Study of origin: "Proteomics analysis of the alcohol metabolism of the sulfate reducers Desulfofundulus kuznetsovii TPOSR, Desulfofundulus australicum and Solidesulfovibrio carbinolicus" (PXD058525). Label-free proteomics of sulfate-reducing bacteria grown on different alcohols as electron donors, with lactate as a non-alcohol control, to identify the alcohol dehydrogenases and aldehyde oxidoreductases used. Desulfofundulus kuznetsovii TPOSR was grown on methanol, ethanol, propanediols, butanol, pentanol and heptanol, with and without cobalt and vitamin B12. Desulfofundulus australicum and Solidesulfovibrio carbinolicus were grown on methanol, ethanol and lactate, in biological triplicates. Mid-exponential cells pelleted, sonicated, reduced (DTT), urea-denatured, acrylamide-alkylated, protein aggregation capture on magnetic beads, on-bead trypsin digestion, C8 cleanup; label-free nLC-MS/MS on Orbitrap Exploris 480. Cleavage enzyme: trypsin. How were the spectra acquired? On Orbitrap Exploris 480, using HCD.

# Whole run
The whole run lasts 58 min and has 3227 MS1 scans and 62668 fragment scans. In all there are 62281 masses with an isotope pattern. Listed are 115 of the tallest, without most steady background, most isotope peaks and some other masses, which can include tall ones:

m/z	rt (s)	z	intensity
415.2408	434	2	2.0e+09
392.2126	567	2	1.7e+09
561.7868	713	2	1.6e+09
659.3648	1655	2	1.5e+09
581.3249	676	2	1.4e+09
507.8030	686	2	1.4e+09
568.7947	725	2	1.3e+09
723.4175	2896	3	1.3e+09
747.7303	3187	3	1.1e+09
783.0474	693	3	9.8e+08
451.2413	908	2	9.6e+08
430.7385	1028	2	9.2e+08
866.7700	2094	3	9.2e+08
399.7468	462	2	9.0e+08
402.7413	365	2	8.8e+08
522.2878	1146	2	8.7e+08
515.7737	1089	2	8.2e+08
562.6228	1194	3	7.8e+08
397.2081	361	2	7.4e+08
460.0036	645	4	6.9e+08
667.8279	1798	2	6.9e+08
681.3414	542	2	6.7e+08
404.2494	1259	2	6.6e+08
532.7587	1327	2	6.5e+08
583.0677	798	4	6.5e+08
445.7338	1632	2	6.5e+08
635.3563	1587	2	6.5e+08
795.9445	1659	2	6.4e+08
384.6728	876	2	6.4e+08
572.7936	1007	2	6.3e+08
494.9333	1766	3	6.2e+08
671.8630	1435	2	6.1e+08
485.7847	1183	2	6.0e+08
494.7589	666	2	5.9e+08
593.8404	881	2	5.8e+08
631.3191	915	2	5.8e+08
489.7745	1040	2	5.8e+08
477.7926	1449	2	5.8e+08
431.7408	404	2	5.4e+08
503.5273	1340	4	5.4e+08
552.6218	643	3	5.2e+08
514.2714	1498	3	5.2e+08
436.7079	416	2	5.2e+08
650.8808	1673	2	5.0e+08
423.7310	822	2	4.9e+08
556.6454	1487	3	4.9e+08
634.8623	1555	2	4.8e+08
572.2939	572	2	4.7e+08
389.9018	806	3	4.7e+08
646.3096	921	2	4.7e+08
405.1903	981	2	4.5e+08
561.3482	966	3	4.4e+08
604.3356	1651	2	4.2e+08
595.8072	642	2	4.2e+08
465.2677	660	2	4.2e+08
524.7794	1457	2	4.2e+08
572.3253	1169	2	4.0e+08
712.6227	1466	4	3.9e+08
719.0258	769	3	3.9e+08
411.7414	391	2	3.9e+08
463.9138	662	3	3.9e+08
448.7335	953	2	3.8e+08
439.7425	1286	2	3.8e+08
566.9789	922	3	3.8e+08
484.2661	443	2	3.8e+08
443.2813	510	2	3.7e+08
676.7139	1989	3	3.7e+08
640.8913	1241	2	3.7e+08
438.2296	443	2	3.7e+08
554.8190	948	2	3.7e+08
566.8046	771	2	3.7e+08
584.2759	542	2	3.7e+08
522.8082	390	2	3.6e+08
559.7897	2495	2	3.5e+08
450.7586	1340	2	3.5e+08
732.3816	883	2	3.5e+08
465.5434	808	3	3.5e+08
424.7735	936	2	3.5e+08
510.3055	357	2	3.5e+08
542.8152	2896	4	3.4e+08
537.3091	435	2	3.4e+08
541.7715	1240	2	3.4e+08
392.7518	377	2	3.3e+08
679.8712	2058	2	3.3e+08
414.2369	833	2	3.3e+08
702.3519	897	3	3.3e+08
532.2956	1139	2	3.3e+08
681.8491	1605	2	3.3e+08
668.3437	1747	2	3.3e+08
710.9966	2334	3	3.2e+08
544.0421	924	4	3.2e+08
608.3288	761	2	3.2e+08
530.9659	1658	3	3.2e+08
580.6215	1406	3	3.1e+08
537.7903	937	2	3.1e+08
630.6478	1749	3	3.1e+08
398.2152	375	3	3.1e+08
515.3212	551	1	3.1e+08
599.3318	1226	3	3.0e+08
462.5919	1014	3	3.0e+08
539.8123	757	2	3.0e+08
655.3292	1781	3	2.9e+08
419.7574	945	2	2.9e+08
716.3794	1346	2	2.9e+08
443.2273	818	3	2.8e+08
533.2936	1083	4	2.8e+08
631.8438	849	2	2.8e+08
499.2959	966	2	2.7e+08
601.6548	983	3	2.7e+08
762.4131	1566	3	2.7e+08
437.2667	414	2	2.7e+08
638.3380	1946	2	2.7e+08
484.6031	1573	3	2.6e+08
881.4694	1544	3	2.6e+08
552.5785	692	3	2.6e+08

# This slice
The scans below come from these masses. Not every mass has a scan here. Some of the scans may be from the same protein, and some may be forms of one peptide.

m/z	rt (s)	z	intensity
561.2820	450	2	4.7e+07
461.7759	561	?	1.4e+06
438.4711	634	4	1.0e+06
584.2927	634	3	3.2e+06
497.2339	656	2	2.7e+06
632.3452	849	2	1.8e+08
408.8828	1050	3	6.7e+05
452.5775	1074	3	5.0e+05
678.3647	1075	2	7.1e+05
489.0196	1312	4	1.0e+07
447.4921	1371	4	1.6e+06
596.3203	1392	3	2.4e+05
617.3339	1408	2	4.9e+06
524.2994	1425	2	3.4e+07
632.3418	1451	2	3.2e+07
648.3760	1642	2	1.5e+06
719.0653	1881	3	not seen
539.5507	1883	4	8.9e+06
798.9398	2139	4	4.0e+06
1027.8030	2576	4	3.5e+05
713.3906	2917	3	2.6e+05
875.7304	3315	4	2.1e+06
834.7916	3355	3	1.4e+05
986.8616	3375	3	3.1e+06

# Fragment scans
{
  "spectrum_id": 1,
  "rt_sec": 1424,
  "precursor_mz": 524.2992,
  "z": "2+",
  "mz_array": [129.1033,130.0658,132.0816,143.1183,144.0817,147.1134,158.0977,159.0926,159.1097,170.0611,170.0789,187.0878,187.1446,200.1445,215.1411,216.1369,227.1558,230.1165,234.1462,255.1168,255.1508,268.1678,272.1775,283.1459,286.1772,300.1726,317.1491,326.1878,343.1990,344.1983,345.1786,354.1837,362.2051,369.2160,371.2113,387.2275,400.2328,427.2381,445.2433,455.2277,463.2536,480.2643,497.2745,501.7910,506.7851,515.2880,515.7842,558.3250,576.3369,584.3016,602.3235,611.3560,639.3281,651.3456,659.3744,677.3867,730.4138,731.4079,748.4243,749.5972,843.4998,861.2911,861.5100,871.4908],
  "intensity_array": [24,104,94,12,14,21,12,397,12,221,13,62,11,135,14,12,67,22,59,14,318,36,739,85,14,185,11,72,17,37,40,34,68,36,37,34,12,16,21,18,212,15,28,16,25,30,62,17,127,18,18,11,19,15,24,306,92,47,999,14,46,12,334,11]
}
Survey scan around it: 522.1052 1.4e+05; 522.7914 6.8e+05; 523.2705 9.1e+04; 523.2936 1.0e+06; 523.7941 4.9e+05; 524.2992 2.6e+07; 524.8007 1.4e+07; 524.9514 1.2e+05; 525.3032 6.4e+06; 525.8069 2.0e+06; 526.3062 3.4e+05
Labelled peaks:
- y1, 147.1134
- y2, 234.1462
- y3, 362.2051
- y4, 463.2536
- y5, 576.3369
- y6, 677.3867
- y7, 748.4243
- y8, 861.5100
- b2, 300.1726
- b3, 371.2113
- y1-H2O, 129.1033
- y2-H2O, 216.1369
- y3-H2O, 344.1983
- y3-NH3, 345.1786
- y4-H2O, 445.2433
- y5-H2O, 558.3250
- y6-H2O, 659.3744
- y7-H2O, 730.4138
- y8-H2O, 843.4998
- a2, 272.1775
- precursor-H2O 2+, 515.2880
- precursor-NH3 2+, 515.7842
- int(TL-CO), 187.1446
- int(TL), 215.1411
- int(TQ), 230.1165
- int(LAT-H2O), 268.1678
- int(LAT), 286.1772
- int(TQS), 317.1491
- int(LTQ), 343.1990
- int(ATLT), 387.2275
- W immonium, 159.0926
Best hit: WLATLTQSK [secure]

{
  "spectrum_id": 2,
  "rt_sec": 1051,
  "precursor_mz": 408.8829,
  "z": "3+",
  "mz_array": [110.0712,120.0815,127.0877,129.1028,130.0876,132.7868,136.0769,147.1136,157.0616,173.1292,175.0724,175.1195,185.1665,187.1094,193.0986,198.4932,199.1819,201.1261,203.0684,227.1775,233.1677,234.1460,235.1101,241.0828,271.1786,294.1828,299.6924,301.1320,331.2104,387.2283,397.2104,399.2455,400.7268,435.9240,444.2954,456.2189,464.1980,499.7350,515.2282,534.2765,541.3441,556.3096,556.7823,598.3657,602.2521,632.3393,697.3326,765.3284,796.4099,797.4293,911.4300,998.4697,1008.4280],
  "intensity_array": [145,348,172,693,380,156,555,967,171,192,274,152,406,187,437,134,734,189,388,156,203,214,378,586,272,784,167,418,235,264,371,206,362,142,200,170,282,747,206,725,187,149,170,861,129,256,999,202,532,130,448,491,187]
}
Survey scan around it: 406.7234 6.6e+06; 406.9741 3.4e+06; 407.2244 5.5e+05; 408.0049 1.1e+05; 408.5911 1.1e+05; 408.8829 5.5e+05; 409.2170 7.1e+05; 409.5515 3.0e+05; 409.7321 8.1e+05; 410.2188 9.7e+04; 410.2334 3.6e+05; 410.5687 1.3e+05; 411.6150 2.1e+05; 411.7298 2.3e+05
Labelled peaks:
- y1, 147.1136
- y2, 234.1460
- y3, 397.2104
- y5, 697.3326
- y6, 796.4099
- y7, 911.4300
- y7 2+, 456.2189
- y8, 998.4697
- y8 2+, 499.7350
- b2, 227.1775
- y1-H2O, 129.1028
- y1-NH3, 130.0876
- a2, 199.1819
- int(LS-CO), 173.1292
- int(SD-CO), 175.0724
- int(LS), 201.1261
- int(SD), 203.0684
- int(YH), 301.1320
- int(YHY), 464.1980
- int(DVYH), 515.2282
- H immonium, 110.0712
- Y immonium, 136.0769
Best hit: ILSDVYHYSK [secure]

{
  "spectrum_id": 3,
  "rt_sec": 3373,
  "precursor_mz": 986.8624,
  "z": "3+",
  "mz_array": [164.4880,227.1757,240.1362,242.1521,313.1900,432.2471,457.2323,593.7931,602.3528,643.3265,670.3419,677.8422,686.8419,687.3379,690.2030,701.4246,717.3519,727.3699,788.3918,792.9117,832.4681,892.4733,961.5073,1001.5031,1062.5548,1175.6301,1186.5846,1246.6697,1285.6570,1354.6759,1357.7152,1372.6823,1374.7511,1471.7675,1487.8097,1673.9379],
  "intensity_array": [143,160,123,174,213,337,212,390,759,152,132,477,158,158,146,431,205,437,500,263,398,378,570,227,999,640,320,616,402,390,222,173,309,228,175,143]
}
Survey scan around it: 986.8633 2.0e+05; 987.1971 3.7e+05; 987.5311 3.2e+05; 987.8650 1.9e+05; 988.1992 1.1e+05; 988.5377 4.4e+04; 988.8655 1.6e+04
Labelled peaks:
- y4, 432.2471
- y6, 602.3528
- y7, 701.4246
- y8, 832.4681
- y9, 961.5073
- y10, 1062.5548
- y11, 1175.6301
- y12, 1246.6697
- y13, 1374.7511
- y14, 1487.8097
- y16, 1673.9379
- b2, 227.1757
- b4, 457.2323
- b6, 717.3519
- b7, 788.3918
- b10, 1001.5031
- b12, 1186.5846
- b13, 1285.6570
- b14, 1372.6823
- b15, 1471.7675
- y13-NH3, 1357.7152
- b14-H2O, 1354.6759
- int(LQ), 242.1521
- int(LQA), 313.1900
Best hit: LLDDPYAGGVNAVSVLQALTEMVGLDAVK [secure]

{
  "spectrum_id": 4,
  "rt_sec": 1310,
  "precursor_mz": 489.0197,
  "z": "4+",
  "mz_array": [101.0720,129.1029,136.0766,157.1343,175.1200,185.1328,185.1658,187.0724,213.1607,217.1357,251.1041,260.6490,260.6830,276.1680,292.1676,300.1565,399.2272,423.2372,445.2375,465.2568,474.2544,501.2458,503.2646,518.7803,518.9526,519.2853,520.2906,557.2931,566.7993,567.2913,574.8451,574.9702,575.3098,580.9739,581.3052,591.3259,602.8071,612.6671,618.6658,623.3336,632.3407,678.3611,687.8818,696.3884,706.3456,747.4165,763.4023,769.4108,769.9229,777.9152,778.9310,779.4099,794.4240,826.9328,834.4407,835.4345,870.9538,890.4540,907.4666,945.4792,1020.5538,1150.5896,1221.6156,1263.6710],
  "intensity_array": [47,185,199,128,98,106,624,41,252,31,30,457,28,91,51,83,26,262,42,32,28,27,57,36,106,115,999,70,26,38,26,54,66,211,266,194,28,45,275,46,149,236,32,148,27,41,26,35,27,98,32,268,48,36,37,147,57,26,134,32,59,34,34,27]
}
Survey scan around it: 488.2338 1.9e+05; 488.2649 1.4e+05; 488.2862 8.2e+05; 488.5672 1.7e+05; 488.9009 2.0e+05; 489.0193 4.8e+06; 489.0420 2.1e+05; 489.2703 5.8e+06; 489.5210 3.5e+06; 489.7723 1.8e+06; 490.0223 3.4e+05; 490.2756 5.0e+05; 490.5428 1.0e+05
Labelled peaks:
- y1, 175.1200
- y2, 276.1680
- y3, 423.2372
- y4, 520.2906
- y4 2+, 260.6490
- y5, 591.3259
- y6, 678.3611
- y7, 779.4099
- y8, 907.4666
- y9, 1020.5538
- y11, 1263.6710
- y11 2+, 632.3407
- y12 2+, 696.3884
- y13 2+, 777.9152
- y13 3+, 518.9526
- y14 2+, 835.4345
- y14 3+, 557.2931
- y15 2+, 870.9538
- y15 3+, 580.9739
- y16 3+, 618.6658
- b2, 213.1607
- b4, 399.2272
- y4-NH3, 503.2646
- y11-H2O 2+, 623.3336
- y12-NH3 2+, 687.8818
- y13-NH3 2+, 769.4108
- a2, 185.1658
- int(AD), 187.0724
- int(YK), 292.1676
- int(LAD), 300.1565
- Q immonium, 101.0720
- Y immonium, 136.0766
- y13 3+ isotope, 519.2853
- y15 3+ isotope, 581.3052
Best hit: VLADYKDKIQTSAPFTR [secure]

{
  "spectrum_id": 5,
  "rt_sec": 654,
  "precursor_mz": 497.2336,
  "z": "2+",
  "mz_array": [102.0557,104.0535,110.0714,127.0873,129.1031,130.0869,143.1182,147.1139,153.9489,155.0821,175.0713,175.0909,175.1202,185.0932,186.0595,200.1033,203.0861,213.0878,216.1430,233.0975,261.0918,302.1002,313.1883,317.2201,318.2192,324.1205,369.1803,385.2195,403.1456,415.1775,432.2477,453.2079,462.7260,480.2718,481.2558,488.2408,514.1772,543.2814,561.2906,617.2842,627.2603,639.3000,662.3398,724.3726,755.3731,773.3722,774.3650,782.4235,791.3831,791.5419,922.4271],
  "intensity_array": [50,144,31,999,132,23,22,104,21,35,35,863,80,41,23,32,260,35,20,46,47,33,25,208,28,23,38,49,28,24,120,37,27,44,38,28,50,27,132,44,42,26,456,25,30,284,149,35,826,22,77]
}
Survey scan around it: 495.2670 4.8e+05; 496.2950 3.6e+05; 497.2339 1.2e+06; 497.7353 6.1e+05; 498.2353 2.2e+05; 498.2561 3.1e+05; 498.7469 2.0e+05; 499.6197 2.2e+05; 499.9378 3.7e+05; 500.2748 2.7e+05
Labelled peaks:
- y1, 147.1139
- y3, 317.2201
- y4, 432.2477
- y5, 561.2906
- y6, 662.3398
- y7, 791.3831
- y8, 922.4271
- b2, 203.0861
- y1-H2O, 129.1031
- y1-NH3, 130.0869
- y5-H2O, 543.2814
- y7-H2O, 773.3722
- a2, 175.0909
- int(ME-CO), 233.0975
- int(ME), 261.0918
- int(EDG), 302.1002
- int(TEDG), 403.1456
- E immonium, 102.0557
- M immonium, 104.0535
Best hit: AMETEDGLK [secure]

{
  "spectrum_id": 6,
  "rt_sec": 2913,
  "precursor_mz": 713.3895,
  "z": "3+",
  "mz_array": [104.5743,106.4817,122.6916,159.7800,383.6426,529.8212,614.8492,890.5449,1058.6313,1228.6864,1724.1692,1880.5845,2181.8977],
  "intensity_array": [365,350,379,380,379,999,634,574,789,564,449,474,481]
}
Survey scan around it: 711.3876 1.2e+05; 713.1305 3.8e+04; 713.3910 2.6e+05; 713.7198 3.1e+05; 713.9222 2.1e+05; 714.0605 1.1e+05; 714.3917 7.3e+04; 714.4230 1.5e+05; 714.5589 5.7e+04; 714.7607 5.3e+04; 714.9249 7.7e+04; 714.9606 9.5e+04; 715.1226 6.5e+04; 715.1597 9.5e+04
Labelled peaks:
- y8, 890.5449
- y10, 1058.6313
- y10 2+, 529.8212
Best hit: DAPPAELGLSEPAVEAIFALK [uncertain]

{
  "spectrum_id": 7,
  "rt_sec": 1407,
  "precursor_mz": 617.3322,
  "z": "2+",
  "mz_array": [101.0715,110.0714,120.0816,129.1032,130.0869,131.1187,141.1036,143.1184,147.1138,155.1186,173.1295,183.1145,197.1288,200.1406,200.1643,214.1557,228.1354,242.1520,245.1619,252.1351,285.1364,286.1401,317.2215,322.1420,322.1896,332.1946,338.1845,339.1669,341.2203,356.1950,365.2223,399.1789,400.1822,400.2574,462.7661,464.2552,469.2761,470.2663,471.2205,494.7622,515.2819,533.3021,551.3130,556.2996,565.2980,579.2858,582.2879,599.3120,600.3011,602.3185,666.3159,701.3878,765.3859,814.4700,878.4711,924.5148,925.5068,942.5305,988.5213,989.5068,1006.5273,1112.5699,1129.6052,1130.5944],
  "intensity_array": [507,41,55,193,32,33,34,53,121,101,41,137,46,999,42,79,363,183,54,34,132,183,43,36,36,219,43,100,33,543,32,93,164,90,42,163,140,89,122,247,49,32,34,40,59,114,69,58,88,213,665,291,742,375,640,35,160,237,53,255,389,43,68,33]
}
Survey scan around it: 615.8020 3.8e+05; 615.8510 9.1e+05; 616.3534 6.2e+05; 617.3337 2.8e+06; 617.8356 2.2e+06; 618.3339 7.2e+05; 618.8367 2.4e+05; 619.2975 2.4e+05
Labelled peaks:
- y1, 147.1138
- y3, 317.2215
- y4, 464.2552
- y5, 579.2858
- y6, 666.3159
- y7, 765.3859
- y8, 878.4711
- y9, 1006.5273
- b2, 228.1354
- b3, 356.1950
- b4, 469.2761
- y1-H2O, 129.1032
- y1-NH3, 130.0869
- y4-CH4SO, 400.2574
- y5-CH4SO, 515.2819
- y6-CH4SO, 602.3185
- y7-CH4SO, 701.3878
- y8-CH4SO, 814.4700
- y9-CH4SO, 942.5305
- y9-H2O, 988.5213
- y9-NH3, 989.5068
- y9-H2O 2+, 494.7622
- b3-H2O, 338.1845
- b3-NH3, 339.1669
- a2, 200.1406
- int(LQ-CO), 214.1557
- int(LQ), 242.1520
- int(QLV), 341.2203
- Q immonium, 101.0715
Best hit: NLQLVSDM[Oxidation]GLK [secure]

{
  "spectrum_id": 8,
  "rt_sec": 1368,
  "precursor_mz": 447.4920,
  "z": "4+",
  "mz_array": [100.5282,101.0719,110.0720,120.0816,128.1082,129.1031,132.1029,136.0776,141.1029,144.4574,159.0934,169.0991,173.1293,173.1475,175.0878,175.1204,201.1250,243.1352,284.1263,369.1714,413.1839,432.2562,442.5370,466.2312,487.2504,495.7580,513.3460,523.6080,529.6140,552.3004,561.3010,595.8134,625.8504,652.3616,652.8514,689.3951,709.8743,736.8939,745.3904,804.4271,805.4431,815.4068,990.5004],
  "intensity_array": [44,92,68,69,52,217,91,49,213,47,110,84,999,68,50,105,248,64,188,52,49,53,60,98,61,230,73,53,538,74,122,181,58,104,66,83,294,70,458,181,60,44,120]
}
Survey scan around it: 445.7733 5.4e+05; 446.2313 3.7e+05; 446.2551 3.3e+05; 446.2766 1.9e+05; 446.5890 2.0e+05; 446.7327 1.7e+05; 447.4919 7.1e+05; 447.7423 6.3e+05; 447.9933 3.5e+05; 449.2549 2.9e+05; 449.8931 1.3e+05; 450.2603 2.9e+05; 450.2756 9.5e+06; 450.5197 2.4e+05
Labelled peaks:
- y1, 175.1204
- y3, 432.2562
- y4, 561.3010
- y5, 689.3951
- y6, 804.4271
- y7, 990.5004
- y7 2+, 495.7580
- y8 2+, 552.3004
- y9 2+, 595.8134
- y10 2+, 652.3616
- y11 2+, 709.8743
- y12 2+, 745.3904
- y13 3+, 529.6140
- b2, 201.1250
- y7-NH3 2+, 487.2504
- b5-H2O, 466.2312
- a2, 173.1293
- int(PA-CO), 141.1029
- int(PA), 169.0991
- int(PAD), 284.1263
- W immonium, 159.0934
Best hit: TVPADLSLWDKEKER [secure]

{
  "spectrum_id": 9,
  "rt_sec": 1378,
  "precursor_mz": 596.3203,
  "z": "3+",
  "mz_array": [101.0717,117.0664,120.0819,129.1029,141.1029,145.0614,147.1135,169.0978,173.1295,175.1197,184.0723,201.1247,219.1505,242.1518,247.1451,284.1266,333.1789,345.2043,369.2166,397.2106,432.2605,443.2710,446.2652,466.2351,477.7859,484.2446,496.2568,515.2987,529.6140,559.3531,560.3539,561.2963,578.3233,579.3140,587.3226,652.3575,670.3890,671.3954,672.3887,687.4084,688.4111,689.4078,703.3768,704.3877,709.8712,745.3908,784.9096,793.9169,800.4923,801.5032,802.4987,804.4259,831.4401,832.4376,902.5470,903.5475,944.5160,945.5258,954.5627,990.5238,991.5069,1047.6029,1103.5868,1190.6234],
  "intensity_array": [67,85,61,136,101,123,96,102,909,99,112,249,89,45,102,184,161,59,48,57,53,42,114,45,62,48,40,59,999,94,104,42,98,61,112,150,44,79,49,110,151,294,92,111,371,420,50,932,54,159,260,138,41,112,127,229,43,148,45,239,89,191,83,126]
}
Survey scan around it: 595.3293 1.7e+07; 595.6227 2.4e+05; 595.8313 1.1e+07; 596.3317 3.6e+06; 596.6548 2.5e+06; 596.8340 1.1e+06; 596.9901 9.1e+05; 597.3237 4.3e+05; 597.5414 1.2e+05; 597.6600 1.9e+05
Same neutral mass as scan 8, at another charge and at about the same time. The peaks in common include scan 8's y3, y4, y5, y6, y10 2+, y11 2+, y12 2+ and y13 3+.
Labelled peaks:
- y1, 175.1197
- y3, 432.2605
- y4, 561.2963
- y5, 689.4078
- y5 2+, 345.2043
- y6, 804.4259
- y8, 1103.5868
- y9, 1190.6234
- y10 2+, 652.3575
- y11 2+, 709.8712
- y12 2+, 745.3908
- y13 2+, 793.9169
- y13 3+, 529.6140
- b2, 201.1247
- b4, 369.2166
- b5, 484.2446
- y5-H2O, 671.3954
- y13-H2O 2+, 784.9096
- b5-H2O, 466.2351
- b6-H2O, 579.3140
- a2, 173.1295
- int(PA-CO), 141.1029
- int(PA), 169.0978
- int(PAD), 284.1266
- int(PADL), 397.2106
Best hit: TVPADLSLWDKEKER [secure]
Likely co-fragmented peptide: GSGSTLQILGEK (2+, m/z 595.33): b2 145.0614, y1 147.1135, y3 333.1789, y4 446.2652, y6 687.4084, y7 800.4923

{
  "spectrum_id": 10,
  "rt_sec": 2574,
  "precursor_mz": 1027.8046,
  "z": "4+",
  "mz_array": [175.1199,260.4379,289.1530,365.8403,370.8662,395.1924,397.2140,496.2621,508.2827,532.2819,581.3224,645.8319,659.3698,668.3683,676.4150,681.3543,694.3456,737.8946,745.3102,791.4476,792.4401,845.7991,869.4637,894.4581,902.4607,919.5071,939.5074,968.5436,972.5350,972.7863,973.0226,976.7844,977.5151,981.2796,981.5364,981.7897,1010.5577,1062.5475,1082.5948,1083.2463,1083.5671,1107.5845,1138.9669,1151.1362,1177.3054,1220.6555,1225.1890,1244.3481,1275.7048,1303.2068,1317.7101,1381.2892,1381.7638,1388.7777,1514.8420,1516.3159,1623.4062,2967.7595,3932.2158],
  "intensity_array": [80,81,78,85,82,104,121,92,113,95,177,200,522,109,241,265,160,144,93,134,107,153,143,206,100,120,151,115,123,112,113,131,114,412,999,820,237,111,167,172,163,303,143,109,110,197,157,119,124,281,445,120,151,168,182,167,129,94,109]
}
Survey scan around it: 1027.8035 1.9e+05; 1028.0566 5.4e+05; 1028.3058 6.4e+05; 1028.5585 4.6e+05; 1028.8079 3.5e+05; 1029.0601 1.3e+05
Labelled peaks:
- y1, 175.1199
- y6, 676.4150
- y7, 791.4476
- y8, 919.5071
- y10, 1107.5845
- y11, 1220.6555
- y12, 1317.7101
- y12 2+, 659.3698
- y13, 1388.7777
- y17 2+, 902.4607
- y22 2+, 1151.1362
- y29 2+, 1514.8420
- y33 3+, 1138.9669
- y37 3+, 1275.7048
- b7, 694.3456
- b26 2+, 1303.2068
- int(PPAE), 395.1924
- int(EPAV), 397.2140
- int(PPAEL), 508.2827
Best hit: DAPPAELGLSEPAVEAIFALKKGQTADAPLSTQDGFVVVR [probable]

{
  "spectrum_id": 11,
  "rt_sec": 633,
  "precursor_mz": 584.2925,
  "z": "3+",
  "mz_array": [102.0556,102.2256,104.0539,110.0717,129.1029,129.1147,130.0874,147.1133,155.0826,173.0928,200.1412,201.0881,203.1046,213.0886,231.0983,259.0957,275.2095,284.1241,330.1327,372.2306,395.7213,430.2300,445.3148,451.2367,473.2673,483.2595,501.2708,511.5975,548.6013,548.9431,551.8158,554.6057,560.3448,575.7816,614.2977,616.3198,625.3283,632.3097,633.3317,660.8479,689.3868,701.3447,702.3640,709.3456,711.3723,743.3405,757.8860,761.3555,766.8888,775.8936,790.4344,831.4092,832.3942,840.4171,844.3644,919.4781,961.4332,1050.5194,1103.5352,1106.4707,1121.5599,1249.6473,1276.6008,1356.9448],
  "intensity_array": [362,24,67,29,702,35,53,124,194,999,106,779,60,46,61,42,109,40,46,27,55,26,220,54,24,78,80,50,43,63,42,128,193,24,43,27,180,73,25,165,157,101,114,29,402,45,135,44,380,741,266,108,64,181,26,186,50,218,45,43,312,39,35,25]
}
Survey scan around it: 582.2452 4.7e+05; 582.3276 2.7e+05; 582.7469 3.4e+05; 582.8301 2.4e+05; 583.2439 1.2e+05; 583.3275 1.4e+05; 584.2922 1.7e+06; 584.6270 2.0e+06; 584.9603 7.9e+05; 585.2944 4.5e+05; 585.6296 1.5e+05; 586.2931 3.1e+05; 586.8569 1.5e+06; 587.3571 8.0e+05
Labelled peaks:
- y1, 147.1133
- y2, 275.2095
- y4, 445.3148
- y5, 560.3448
- y6, 689.3868
- y7, 790.4344
- y7 2+, 395.7213
- y8, 919.4781
- y9, 1050.5194
- y10, 1121.5599
- y11, 1249.6473
- y11 2+, 625.3283
- y12 2+, 660.8479
- y13 2+, 711.3723
- y14 2+, 775.8936
- y15 2+, 840.4171
- b2, 201.0881
- b3, 330.1327
- b7, 701.3447
- b8, 832.3942
- b9, 961.4332
- y1-H2O, 129.1029
- y1-NH3, 130.0874
- y8-H2O 2+, 451.2367
- y11-H2O 2+, 616.3198
- y13-H2O 2+, 702.3640
- y14-H2O 2+, 766.8888
- y15-H2O 2+, 831.4092
- a2, 173.0928
- int(AK), 200.1412
- int(ET-CO), 203.1046
- int(ET-H2O), 213.0886
- int(ET), 231.0983
- int(EE), 259.0957
- int(ETAK), 430.2300
- E immonium, 102.0556
- M immonium, 104.0539
Best hit: AEETAKAMETEDGLKK [secure]

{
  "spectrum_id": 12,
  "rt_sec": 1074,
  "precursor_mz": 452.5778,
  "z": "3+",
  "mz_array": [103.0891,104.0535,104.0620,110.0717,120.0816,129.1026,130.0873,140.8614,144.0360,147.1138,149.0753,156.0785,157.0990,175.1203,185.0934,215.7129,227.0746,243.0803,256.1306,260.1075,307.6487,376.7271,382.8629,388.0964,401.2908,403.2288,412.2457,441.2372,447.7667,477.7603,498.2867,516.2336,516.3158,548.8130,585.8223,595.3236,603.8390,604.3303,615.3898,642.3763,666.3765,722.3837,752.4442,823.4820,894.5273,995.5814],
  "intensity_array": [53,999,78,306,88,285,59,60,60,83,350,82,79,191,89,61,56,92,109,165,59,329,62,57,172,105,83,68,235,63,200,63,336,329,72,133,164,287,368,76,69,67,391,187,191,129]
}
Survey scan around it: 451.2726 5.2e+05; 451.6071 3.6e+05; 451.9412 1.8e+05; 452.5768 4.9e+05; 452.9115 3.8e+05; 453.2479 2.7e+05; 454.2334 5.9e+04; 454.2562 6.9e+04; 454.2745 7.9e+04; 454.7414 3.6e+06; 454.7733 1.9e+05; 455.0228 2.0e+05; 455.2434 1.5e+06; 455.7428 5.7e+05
Labelled peaks:
- y1, 175.1203
- y3, 401.2908
- y4, 516.3158
- y5, 615.3898
- y6, 752.4442
- y6 2+, 376.7271
- y7, 823.4820
- y7 2+, 412.2457
- y8, 894.5273
- y8 2+, 447.7667
- y9, 995.5814
- y9 2+, 498.2867
- y10 2+, 548.8130
- b2, 260.1075
- y11-H2O 2+, 603.8390
- y11-NH3 2+, 604.3303
- b2-NH3, 243.0803
- M immonium, 104.0535
- H immonium, 110.0717
Best hit: MQTTAAHVDILR [secure]

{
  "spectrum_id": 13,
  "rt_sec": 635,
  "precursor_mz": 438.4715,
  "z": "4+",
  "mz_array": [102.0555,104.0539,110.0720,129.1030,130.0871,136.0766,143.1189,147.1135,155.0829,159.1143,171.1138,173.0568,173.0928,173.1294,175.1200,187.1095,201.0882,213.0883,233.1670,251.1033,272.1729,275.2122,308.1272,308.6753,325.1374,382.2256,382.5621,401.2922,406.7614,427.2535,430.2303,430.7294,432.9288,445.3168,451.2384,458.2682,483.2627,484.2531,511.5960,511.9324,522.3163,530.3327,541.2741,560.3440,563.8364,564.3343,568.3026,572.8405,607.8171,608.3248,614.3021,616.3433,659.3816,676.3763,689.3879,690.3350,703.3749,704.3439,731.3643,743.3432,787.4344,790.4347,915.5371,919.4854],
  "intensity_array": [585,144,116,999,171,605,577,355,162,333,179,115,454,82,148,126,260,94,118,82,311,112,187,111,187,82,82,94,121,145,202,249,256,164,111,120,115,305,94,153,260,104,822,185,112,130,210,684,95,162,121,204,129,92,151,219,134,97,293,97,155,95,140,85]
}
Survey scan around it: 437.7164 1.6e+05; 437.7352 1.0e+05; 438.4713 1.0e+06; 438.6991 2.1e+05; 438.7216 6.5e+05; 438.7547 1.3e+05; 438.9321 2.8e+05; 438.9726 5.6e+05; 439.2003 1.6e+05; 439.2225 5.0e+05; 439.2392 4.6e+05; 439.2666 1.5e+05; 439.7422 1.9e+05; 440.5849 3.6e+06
Same neutral mass as scan 11, in a different charge state and at about the same time. Shared peaks include scan 11's b2, y1, y2, y4, y5, y6, y7 and y8.
Labelled peaks:
- y1, 147.1135
- y2, 275.2122
- y4, 445.3168
- y5, 560.3440
- y6, 689.3879
- y7, 790.4347
- y8, 919.4854
- b2, 201.0882
- y1-H2O, 129.1030
- y1-NH3, 130.0871
- y8-H2O 2+, 451.2384
- a2, 173.0928
- E immonium, 102.0555
- M immonium, 104.0539
Best hit: AEETAKAMETEDGLKK [secure]
Likely co-fragmented peptide: GLTKKQEELLR (3+, m/z 438.93): b2 171.1138, y1 175.1200, y3 401.2922, y4 530.3327, y5 659.3816, y6 787.4344, y7 915.5371

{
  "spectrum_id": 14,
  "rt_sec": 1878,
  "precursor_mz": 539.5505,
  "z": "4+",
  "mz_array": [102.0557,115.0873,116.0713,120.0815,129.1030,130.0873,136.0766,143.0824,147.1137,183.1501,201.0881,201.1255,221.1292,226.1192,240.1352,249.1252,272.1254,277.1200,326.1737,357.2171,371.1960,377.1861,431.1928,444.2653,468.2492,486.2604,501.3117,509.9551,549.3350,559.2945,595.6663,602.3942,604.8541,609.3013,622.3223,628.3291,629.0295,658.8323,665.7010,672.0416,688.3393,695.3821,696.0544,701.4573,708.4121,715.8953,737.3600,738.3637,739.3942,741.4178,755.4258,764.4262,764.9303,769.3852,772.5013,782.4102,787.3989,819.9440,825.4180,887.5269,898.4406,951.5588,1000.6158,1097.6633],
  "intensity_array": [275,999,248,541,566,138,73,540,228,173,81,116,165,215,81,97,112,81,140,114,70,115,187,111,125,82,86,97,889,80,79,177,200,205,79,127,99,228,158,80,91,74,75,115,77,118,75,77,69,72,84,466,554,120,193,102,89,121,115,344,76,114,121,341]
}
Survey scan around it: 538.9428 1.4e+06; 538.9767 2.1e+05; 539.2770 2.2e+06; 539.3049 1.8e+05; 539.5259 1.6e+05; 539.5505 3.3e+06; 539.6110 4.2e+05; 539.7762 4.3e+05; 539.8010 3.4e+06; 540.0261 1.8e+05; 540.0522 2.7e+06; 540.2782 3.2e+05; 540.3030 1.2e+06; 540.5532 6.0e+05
Labelled peaks:
- y1, 147.1137
- y5, 602.3942
- y6, 701.4573
- y7, 772.5013
- y8, 887.5269
- y8 2+, 444.2653
- y9, 1000.6158
- y10, 1097.6633
- y10 2+, 549.3350
- y13 2+, 715.8953
- y14 2+, 764.4262
- y14 3+, 509.9551
- y16 3+, 595.6663
- y19 3+, 695.3821
- b2, 143.0824
- b3, 272.1254
- b4, 371.1960
- b6, 628.3291
- b8, 782.4102
- y1-H2O, 129.1030
- y1-NH3, 130.0873
- y11-H2O 2+, 604.8541
- y14-H2O 2+, 755.4258
- y15-H2O 2+, 819.9440
- a2, 115.0873
- int(AE), 201.0881
- int(FE-CO), 249.1252
- int(FE), 277.1200
- int(PLD), 326.1737
- int(EVK), 357.2171
- int(EPGF), 431.1928
- int(EVKE), 486.2604
- E immonium, 102.0557
- F immonium, 120.0815
- y14 2+ isotope, 764.9303
Best hit: AAEVKEPGFEPLDAVKDVIK [secure]

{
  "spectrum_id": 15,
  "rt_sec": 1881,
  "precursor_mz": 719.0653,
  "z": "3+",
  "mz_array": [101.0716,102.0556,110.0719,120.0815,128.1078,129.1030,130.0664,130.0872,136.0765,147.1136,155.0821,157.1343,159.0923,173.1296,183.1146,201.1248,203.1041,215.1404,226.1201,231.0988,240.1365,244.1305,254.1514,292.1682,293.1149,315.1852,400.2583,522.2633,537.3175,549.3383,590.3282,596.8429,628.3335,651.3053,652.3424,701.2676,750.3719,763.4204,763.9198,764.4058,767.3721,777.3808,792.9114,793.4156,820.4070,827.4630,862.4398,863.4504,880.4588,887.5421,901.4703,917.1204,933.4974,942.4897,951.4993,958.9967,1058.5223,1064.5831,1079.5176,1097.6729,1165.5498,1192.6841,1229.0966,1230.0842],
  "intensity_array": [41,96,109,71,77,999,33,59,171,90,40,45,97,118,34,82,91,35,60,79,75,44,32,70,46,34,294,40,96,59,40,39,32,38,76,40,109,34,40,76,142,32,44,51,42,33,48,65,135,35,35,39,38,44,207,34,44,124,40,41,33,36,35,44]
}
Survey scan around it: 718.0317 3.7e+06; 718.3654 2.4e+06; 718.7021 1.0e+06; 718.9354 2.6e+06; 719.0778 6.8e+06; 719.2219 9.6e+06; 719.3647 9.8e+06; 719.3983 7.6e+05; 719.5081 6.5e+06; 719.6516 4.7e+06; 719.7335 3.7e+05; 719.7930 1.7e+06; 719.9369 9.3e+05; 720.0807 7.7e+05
The same neutral mass as scan 14, in a different charge state and at about the same time. Shared peaks include scan 14's b6, y1, y8, y10 and y10 2+.
Labelled peaks:
- y1, 147.1136
- y8, 887.5421
- y10, 1097.6729
- y10 2+, 549.3383
- b6, 628.3335
- b10, 1058.5223
- y1-H2O, 129.1030
- y1-NH3, 130.0872
- b8-H2O, 764.4058
- a3, 244.1305
- E immonium, 102.0556
- F immonium, 120.0815
Best hit: AAEVKEPGFEPLDAVKDVIK [uncertain]

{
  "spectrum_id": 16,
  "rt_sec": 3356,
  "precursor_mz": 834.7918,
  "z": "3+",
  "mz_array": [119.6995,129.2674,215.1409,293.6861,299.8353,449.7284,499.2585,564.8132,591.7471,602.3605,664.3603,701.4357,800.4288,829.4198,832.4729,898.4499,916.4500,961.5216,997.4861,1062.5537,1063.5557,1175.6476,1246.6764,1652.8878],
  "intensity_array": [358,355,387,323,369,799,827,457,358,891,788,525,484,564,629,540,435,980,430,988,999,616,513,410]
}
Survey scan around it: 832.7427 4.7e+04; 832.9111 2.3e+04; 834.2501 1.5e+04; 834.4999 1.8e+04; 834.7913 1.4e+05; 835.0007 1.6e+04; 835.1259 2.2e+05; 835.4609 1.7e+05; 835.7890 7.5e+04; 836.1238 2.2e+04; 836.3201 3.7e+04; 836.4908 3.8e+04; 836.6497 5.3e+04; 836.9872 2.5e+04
Against scan 3, the neutral mass is about 456.21 Da lighter. The peaks in common include scan 3's y6, y8, y10, y11 and y12. Shifted by that mass: scan 3's b14 to 916.4500 (b10 here).
Labelled peaks:
- y6, 602.3605
- y8, 832.4729
- y10, 1062.5537
- y11, 1175.6476
- y12, 1246.6764
- b9, 829.4198
- b10, 916.4500
- b10-H2O, 898.4499
- b17-H2O, 1652.8878
- y10 isotope, 1063.5557
Best hit: PYAGGVNAVSVLQALTEMVGLDAVK [probable]

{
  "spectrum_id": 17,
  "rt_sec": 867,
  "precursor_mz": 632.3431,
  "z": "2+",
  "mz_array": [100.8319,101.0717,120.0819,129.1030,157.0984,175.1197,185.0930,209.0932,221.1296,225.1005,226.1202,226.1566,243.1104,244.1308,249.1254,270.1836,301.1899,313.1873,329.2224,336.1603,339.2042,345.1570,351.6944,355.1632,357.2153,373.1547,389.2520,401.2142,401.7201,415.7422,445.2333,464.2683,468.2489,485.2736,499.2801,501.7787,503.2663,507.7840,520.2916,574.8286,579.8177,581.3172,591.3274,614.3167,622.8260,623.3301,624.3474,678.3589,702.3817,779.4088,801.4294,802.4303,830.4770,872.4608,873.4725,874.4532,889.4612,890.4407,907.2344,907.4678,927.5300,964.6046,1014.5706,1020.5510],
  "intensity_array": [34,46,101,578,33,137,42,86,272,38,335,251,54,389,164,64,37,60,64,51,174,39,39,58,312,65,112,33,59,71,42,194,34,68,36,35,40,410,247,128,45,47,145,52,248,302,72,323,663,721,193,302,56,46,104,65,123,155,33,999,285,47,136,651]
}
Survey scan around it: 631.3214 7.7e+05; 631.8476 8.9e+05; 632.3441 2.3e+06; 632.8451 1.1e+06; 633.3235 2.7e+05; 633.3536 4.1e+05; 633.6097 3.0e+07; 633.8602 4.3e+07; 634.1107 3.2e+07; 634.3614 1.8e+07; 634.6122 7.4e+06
Relative to scan 4, the neutral mass is about 689.38 Da lighter. Recurring here: scan 4's y1, y4, y5, y6, y7, y8 and y9.
Labelled peaks:
- y1, 175.1197
- y4, 520.2916
- y5, 591.3274
- y6, 678.3589
- y7, 779.4088
- y8, 907.4678
- y9, 1020.5510
- y10 2+, 574.8286
- b2, 244.1308
- b3, 357.2153
- b4, 485.2736
- y4-NH3, 503.2663
- y8-H2O, 889.4612
- y8-NH3, 890.4407
- y8-H2O 2+, 445.2333
- y9-H2O 2+, 501.7787
- b2-H2O, 226.1202
- b3-H2O, 339.2042
- b4-NH3, 468.2489
- a3, 329.2224
- precursor-H2O 2+, 623.3301
- Q immonium, 101.0717
- F immonium, 120.0819
Best hit: DKIQTSAPFTR [secure]
Likely co-fragmented peptide: TFSPKPTDITR (2+, m/z 631.84): b2 249.1254, y3 389.2520, y6 702.3817, y7 830.4770, y8 927.5300

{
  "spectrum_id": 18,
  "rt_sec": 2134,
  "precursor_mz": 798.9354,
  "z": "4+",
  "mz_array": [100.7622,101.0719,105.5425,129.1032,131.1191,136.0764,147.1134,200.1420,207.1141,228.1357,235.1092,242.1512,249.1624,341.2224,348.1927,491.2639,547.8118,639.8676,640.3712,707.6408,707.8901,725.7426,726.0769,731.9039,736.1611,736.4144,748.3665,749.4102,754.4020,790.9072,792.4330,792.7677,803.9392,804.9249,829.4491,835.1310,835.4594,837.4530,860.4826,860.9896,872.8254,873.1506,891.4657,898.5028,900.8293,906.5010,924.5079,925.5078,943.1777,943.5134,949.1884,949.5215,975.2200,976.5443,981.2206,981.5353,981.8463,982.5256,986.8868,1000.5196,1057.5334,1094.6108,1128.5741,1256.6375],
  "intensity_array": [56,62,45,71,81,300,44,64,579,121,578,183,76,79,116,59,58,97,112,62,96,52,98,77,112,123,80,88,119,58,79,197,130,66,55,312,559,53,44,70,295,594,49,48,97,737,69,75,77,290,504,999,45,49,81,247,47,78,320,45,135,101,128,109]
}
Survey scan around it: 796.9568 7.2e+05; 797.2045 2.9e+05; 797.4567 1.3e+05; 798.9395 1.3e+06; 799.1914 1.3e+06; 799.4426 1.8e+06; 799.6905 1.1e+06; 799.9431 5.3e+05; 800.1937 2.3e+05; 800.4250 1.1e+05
Labelled peaks:
- y1, 147.1134
- y10, 924.5079
- y11, 981.5353
- y11 2+, 491.2639
- y12, 1094.6108
- y12 2+, 547.8118
- y14 2+, 639.8676
- y16 2+, 754.4020
- y17 2+, 803.9392
- y18 2+, 860.4826
- y22 3+, 725.7426
- y23 3+, 749.4102
- y24 3+, 792.4330
- y25 3+, 835.1310
- y26 3+, 872.8254
- y27 3+, 906.5010
- y28 3+, 949.1884
- y29 3+, 986.8868
- b2, 235.1092
- b3, 348.1927
- y1-H2O, 129.1032
- b9-H2O, 1000.5196
- a2, 207.1141
- int(LQ), 242.1512
- Q immonium, 101.0719
- Y immonium, 136.0764
- y14 2+ isotope, 640.3712
- y22 3+ isotope, 726.0769
- y24 3+ isotope, 792.7677
- y25 3+ isotope, 835.4594
- y18 2+ isotope, 860.9896
- y10 isotope, 925.5078
- y28 3+ isotope, 949.5215
Best hit: AYLQTLQEAARVEIVNDAILGPRPAQGGGGK [secure]

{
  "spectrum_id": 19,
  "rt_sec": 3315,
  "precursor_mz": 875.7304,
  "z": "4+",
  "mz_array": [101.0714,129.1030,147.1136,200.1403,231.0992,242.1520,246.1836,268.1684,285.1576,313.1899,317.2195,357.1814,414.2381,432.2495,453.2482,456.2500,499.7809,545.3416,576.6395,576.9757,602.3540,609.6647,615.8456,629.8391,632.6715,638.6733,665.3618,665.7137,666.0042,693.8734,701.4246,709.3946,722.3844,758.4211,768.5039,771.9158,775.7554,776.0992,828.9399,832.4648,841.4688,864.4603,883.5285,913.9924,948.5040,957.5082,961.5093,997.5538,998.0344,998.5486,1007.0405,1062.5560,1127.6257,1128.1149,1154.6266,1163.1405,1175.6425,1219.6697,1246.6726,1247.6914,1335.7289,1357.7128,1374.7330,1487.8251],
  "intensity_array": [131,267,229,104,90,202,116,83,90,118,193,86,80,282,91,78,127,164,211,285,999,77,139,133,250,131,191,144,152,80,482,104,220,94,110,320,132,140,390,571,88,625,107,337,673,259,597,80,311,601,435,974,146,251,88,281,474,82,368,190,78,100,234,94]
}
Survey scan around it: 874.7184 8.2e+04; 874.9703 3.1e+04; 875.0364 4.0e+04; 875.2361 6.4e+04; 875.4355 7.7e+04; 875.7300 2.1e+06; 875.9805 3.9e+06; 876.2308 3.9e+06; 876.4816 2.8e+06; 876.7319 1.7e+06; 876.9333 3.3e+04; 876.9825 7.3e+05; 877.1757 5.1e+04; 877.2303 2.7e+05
Relative to scan 3, the neutral mass is about 541.33 Da heavier. The peaks in common include scan 3's y7, y8, y9, y10, y11, y12, y13 and y14. Moved by the same mass: scan 3's b2 to 768.5039 (b7 here), b4 to 998.5486 (b9 here).
Labelled peaks:
- y1, 147.1136
- y2, 246.1836
- y3, 317.2195
- y4, 432.2495
- y6, 602.3540
- y7, 701.4246
- y8, 832.4648
- y9, 961.5093
- y10, 1062.5560
- y11, 1175.6425
- y12, 1246.6726
- y13, 1374.7330
- y14, 1487.8251
- b2, 200.1403
- b4, 414.2381
- b7, 768.5039
- b8, 883.5285
- b9, 998.5486
- b9 2+, 499.7809
- b11 2+, 629.8391
- b12 2+, 665.3618
- b13 2+, 693.8734
- b14 2+, 722.3844
- b15 2+, 771.9158
- b16 2+, 828.9399
- b17 2+, 864.4603
- b17 3+, 576.6395
- b18 2+, 913.9924
- b18 3+, 609.6647
- b19 2+, 957.5082
- b19 3+, 638.6733
- b20 2+, 1007.0405
- b21 3+, 709.3946
- b22 2+, 1127.6257
- b23 2+, 1163.1405
- b23 3+, 775.7554
- b24 2+, 1219.6697
- y1-H2O, 129.1030
- y13-NH3, 1357.7128
- b19-H2O 2+, 948.5040
- b20-H2O 2+, 998.0344
- b23-NH3 2+, 1154.6266
- int(TE), 231.0992
- int(LQ), 242.1520
- int(VNA), 285.1576
- int(LQA), 313.1899
- int(GLDA), 357.1814
- Q immonium, 101.0714
- b17 3+ isotope, 576.9757
Best hit: AKVDKLLDDPYAGGVNAVSVLQALTEMVGLDAVK [secure]

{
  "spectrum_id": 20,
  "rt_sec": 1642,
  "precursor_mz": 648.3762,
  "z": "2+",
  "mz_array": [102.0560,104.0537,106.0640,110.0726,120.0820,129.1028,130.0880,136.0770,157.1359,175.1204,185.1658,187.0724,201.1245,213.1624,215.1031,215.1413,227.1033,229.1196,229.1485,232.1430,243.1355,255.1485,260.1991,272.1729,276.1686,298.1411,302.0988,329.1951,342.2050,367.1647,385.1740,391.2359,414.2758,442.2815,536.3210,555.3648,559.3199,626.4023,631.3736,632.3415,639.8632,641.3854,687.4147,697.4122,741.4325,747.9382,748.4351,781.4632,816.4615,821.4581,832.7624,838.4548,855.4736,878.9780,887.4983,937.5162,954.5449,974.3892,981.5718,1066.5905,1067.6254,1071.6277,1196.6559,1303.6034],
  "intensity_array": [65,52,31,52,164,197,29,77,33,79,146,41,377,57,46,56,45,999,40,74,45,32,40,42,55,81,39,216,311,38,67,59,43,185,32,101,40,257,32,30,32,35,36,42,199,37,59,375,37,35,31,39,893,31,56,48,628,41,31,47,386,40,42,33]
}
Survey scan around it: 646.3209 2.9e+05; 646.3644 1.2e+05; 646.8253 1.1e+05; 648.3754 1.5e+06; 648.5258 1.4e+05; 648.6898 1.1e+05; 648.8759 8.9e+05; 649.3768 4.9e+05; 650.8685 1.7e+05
Labelled peaks:
- y1, 175.1204
- y2, 272.1729
- y3, 329.1951
- y4, 442.2815
- y5, 555.3648
- y6, 626.4023
- y7, 741.4325
- y8, 855.4736
- y9, 954.5449
- y10, 1067.6254
- b2, 229.1196
- b3, 342.2050
- y2-NH3, 255.1485
- y8-NH3, 838.4548
- y9-NH3, 937.5162
- a2, 201.1245
- precursor-NH3 2+, 639.8632
- int(IV-CO), 185.1658
- int(DA), 187.0724
- int(IV), 213.1624
- int(EI-CO), 215.1413
- int(EI), 243.1355
- E immonium, 102.0560
Best hit: VEIVNDAILGPR [secure]

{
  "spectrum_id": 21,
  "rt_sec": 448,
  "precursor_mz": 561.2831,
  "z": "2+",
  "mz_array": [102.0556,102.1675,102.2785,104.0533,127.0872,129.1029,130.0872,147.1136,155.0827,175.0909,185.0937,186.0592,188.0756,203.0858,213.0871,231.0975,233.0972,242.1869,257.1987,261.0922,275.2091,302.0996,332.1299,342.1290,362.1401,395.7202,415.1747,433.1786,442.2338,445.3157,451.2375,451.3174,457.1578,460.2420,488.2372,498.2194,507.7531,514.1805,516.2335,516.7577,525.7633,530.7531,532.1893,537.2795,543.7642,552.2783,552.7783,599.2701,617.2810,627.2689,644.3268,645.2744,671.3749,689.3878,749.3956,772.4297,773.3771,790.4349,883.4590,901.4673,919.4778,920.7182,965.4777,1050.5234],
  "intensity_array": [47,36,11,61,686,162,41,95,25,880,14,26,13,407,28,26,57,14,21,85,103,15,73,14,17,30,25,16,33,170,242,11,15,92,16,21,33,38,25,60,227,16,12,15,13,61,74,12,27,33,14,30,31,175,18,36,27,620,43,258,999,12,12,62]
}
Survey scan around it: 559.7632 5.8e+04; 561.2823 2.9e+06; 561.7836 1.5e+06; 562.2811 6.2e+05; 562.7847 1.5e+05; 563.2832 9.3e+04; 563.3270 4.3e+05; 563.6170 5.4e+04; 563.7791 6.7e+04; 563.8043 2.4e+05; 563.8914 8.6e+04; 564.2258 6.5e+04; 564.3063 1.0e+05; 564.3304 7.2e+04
Against scan 5, this peptide measures about 128.10 Da heavier. Recurring here: scan 5's b2 and y1. Moved by the same mass: that scan's y3 to 445.3157 (y4 here), y5 to 689.3878 (y6 here), y6 to 790.4349 (y7 here), y7 to 919.4778 (y8 here), y8 to 1050.5234 (y9 here).
Labelled peaks:
- y1, 147.1136
- y2, 275.2091
- y4, 445.3157
- y6, 689.3878
- y7, 790.4349
- y7 2+, 395.7202
- y8, 919.4778
- y8 2+, 460.2420
- y9, 1050.5234
- y9 2+, 525.7633
- b2, 203.0858
- b3, 332.1299
- b4, 433.1786
- y1-H2O, 129.1029
- y1-NH3, 130.0872
- y2-H2O, 257.1987
- y6-H2O, 671.3749
- y7-H2O, 772.4297
- y8-H2O, 901.4673
- y8-H2O 2+, 451.2375
- y9-H2O 2+, 516.7577
- a2, 175.0909
- precursor-H2O 2+, 552.2783
- int(ET-H2O), 213.0871
- int(ET), 231.0975
- int(ME-CO), 233.0972
- int(LK), 242.1869
- int(ME), 261.0922
- int(EDG), 302.0996
- int(MET), 362.1401
- E immonium, 102.0556
- M immonium, 104.0533
- precursor-H2O 2+ isotope, 552.7783
Best hit: AMETEDGLKK [secure]

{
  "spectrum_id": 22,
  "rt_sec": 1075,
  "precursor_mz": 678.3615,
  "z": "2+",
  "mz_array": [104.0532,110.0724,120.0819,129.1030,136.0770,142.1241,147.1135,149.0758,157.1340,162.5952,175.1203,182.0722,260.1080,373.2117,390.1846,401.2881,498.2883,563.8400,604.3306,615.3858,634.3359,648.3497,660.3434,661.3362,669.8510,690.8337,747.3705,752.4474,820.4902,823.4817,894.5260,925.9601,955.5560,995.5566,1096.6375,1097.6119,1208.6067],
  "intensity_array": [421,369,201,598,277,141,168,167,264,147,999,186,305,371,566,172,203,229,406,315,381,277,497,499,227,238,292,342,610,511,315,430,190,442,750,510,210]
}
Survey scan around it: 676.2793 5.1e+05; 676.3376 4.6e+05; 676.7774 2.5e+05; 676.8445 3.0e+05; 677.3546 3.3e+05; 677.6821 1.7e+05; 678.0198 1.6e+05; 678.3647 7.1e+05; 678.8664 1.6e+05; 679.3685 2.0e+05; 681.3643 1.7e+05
Same neutral mass as scan 12, at another charge and at about the same time. Shared peaks include that scan's b2, y1, y3, y5, y6, y7, y8 and y9 2+.
Labelled peaks:
- y1, 175.1203
- y3, 401.2881
- y5, 615.3858
- y6, 752.4474
- y7, 823.4817
- y8, 894.5260
- y9, 995.5566
- y9 2+, 498.2883
- b2, 260.1080
- y11-NH3 2+, 604.3306
- precursor-NH3 2+, 669.8510
- M immonium, 104.0532
- H immonium, 110.0724
Best hit: MQTTAAHVDILR [secure]

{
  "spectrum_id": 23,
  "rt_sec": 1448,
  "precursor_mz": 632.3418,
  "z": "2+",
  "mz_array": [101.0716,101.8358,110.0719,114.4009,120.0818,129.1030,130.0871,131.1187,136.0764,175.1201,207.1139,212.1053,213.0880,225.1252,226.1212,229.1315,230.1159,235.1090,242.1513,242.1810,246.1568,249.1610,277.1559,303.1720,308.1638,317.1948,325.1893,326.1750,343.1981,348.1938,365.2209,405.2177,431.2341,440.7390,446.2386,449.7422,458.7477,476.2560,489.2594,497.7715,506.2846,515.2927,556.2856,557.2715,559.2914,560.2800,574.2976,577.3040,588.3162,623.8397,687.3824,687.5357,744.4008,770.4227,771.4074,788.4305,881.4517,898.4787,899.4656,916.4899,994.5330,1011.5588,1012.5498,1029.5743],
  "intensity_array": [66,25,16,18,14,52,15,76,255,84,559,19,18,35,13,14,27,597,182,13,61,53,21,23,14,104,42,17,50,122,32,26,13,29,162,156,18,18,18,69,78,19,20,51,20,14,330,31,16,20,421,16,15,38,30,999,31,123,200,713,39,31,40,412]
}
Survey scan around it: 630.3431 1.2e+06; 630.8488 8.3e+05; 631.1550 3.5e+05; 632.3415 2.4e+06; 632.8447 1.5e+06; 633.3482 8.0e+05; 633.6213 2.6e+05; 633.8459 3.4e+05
Labelled peaks:
- y1, 175.1201
- y2, 246.1568
- y3, 317.1948
- y4, 446.2386
- y5, 574.2976
- y6, 687.3824
- y7, 788.4305
- y8, 916.4899
- y8 2+, 458.7477
- y9, 1029.5743
- y9 2+, 515.2927
- b2, 235.1090
- b3, 348.1938
- b4, 476.2560
- b5, 577.3040
- y2-NH3, 229.1315
- y5-H2O, 556.2856
- y5-NH3, 557.2715
- y7-H2O, 770.4227
- y7-NH3, 771.4074
- y8-H2O, 898.4787
- y8-NH3, 899.4656
- y8-H2O 2+, 449.7422
- y9-H2O, 1011.5588
- y9-NH3, 1012.5498
- y9-H2O 2+, 506.2846
- b5-H2O, 559.2914
- b5-NH3, 560.2800
- a2, 207.1139
- int(QT-H2O), 212.1053
- int(QT), 230.1159
- int(LQ), 242.1513
- int(YL-CO), 249.1610
- int(YL), 277.1559
- int(LQT-H2O), 325.1893
- int(LQT), 343.1981
- int(YLQ), 405.2177
- Q immonium, 101.0716
- Y immonium, 136.0764
Best hit: AYLQTLQEAAR [secure]

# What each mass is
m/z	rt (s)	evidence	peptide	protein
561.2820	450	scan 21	AMETEDGLKK	Periplasmic chaperone PpiD (A0A4P6HMG5)
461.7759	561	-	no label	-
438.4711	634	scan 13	AEETAKAMETEDGLKK	Periplasmic chaperone PpiD (A0A4P6HMG5)
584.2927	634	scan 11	AEETAKAMETEDGLKK	Periplasmic chaperone PpiD (A0A4P6HMG5)
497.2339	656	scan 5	AMETEDGLK	Periplasmic chaperone PpiD (A0A4P6HMG5)
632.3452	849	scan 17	DKIQTSAPFTR	Periplasmic chaperone PpiD (A0A4P6HMG5)
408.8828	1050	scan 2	ILSDVYHYSK	Uncharacterized protein (A0A4P6HPT8)
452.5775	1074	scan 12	MQTTAAHVDILR	Uncharacterized protein (A0A4P6HPT8)
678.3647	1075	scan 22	MQTTAAHVDILR	Uncharacterized protein (A0A4P6HPT8)
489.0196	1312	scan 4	VLADYKDKIQTSAPFTR	Periplasmic chaperone PpiD (A0A4P6HMG5)
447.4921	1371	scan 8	TVPADLSLWDKEKER	Periplasmic chaperone PpiD (A0A4P6HMG5)
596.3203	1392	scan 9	TVPADLSLWDKEKER	Periplasmic chaperone PpiD (A0A4P6HMG5)
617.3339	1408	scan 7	NLQLVSDM[Oxidation]GLK	Heterodisulfide reductase subunit B (A0A4P6HX43)
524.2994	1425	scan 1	WLATLTQSK	Periplasmic chaperone PpiD (A0A4P6HMG5)
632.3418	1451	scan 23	AYLQTLQEAAR	Periplasmic chaperone PpiD (A0A4P6HMG5)
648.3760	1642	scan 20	VEIVNDAILGPR	Periplasmic chaperone PpiD (A0A4P6HMG5)
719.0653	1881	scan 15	AAEVKEPGFEPLDAVKDVIK (uncertain)	Periplasmic chaperone PpiD (A0A4P6HMG5), if the peptide is right
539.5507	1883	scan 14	AAEVKEPGFEPLDAVKDVIK	Periplasmic chaperone PpiD (A0A4P6HMG5)
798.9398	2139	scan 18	AYLQTLQEAARVEIVNDAILGPRPAQGGGGK	Periplasmic chaperone PpiD (A0A4P6HMG5)
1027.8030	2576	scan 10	DAPPAELGLSEPAVEAIFALKKGQTADAPLSTQDGFVVVR	Periplasmic chaperone PpiD (A0A4P6HMG5)
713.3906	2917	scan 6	DAPPAELGLSEPAVEAIFALK (uncertain)	Periplasmic chaperone PpiD (A0A4P6HMG5), if the peptide is right
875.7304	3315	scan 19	AKVDKLLDDPYAGGVNAVSVLQALTEMVGLDAVK	Heterodisulfide reductase subunit B (A0A4P6HX43)
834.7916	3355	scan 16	PYAGGVNAVSVLQALTEMVGLDAVK	Heterodisulfide reductase subunit B (A0A4P6HX43)
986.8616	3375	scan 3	LLDDPYAGGVNAVSVLQALTEMVGLDAVK	Heterodisulfide reductase subunit B (A0A4P6HX43)

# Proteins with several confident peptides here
- Scans 1, 4, 5, 8, 9, 10, 11, 13, 14, 17, 18, 20, 21 and 23: 12 peptides of Periplasmic chaperone PpiD (C3Y92_03140, A0A4P6HMG5, Solidesulfovibrio carbinolicus). These scans cover residues 434-493, 509-541, 585-608 and 615-645 of its 650 residues. Scans 6 and 15 may belong here too.
- Scans 2, 12 and 22: 2 peptides of Uncharacterized protein (C3Y92_18525, A0A4P6HPT8, Solidesulfovibrio carbinolicus). These scans cover residues 1-12 and 91-100 of its 169 residues.
- Scans 3, 7, 16 and 19: 4 peptides of Heterodisulfide reductase subunit B (C3Y92_00560, A0A4P6HX43, Solidesulfovibrio carbinolicus). These scans cover residues 64-74 and 101-134 of its 293 residues.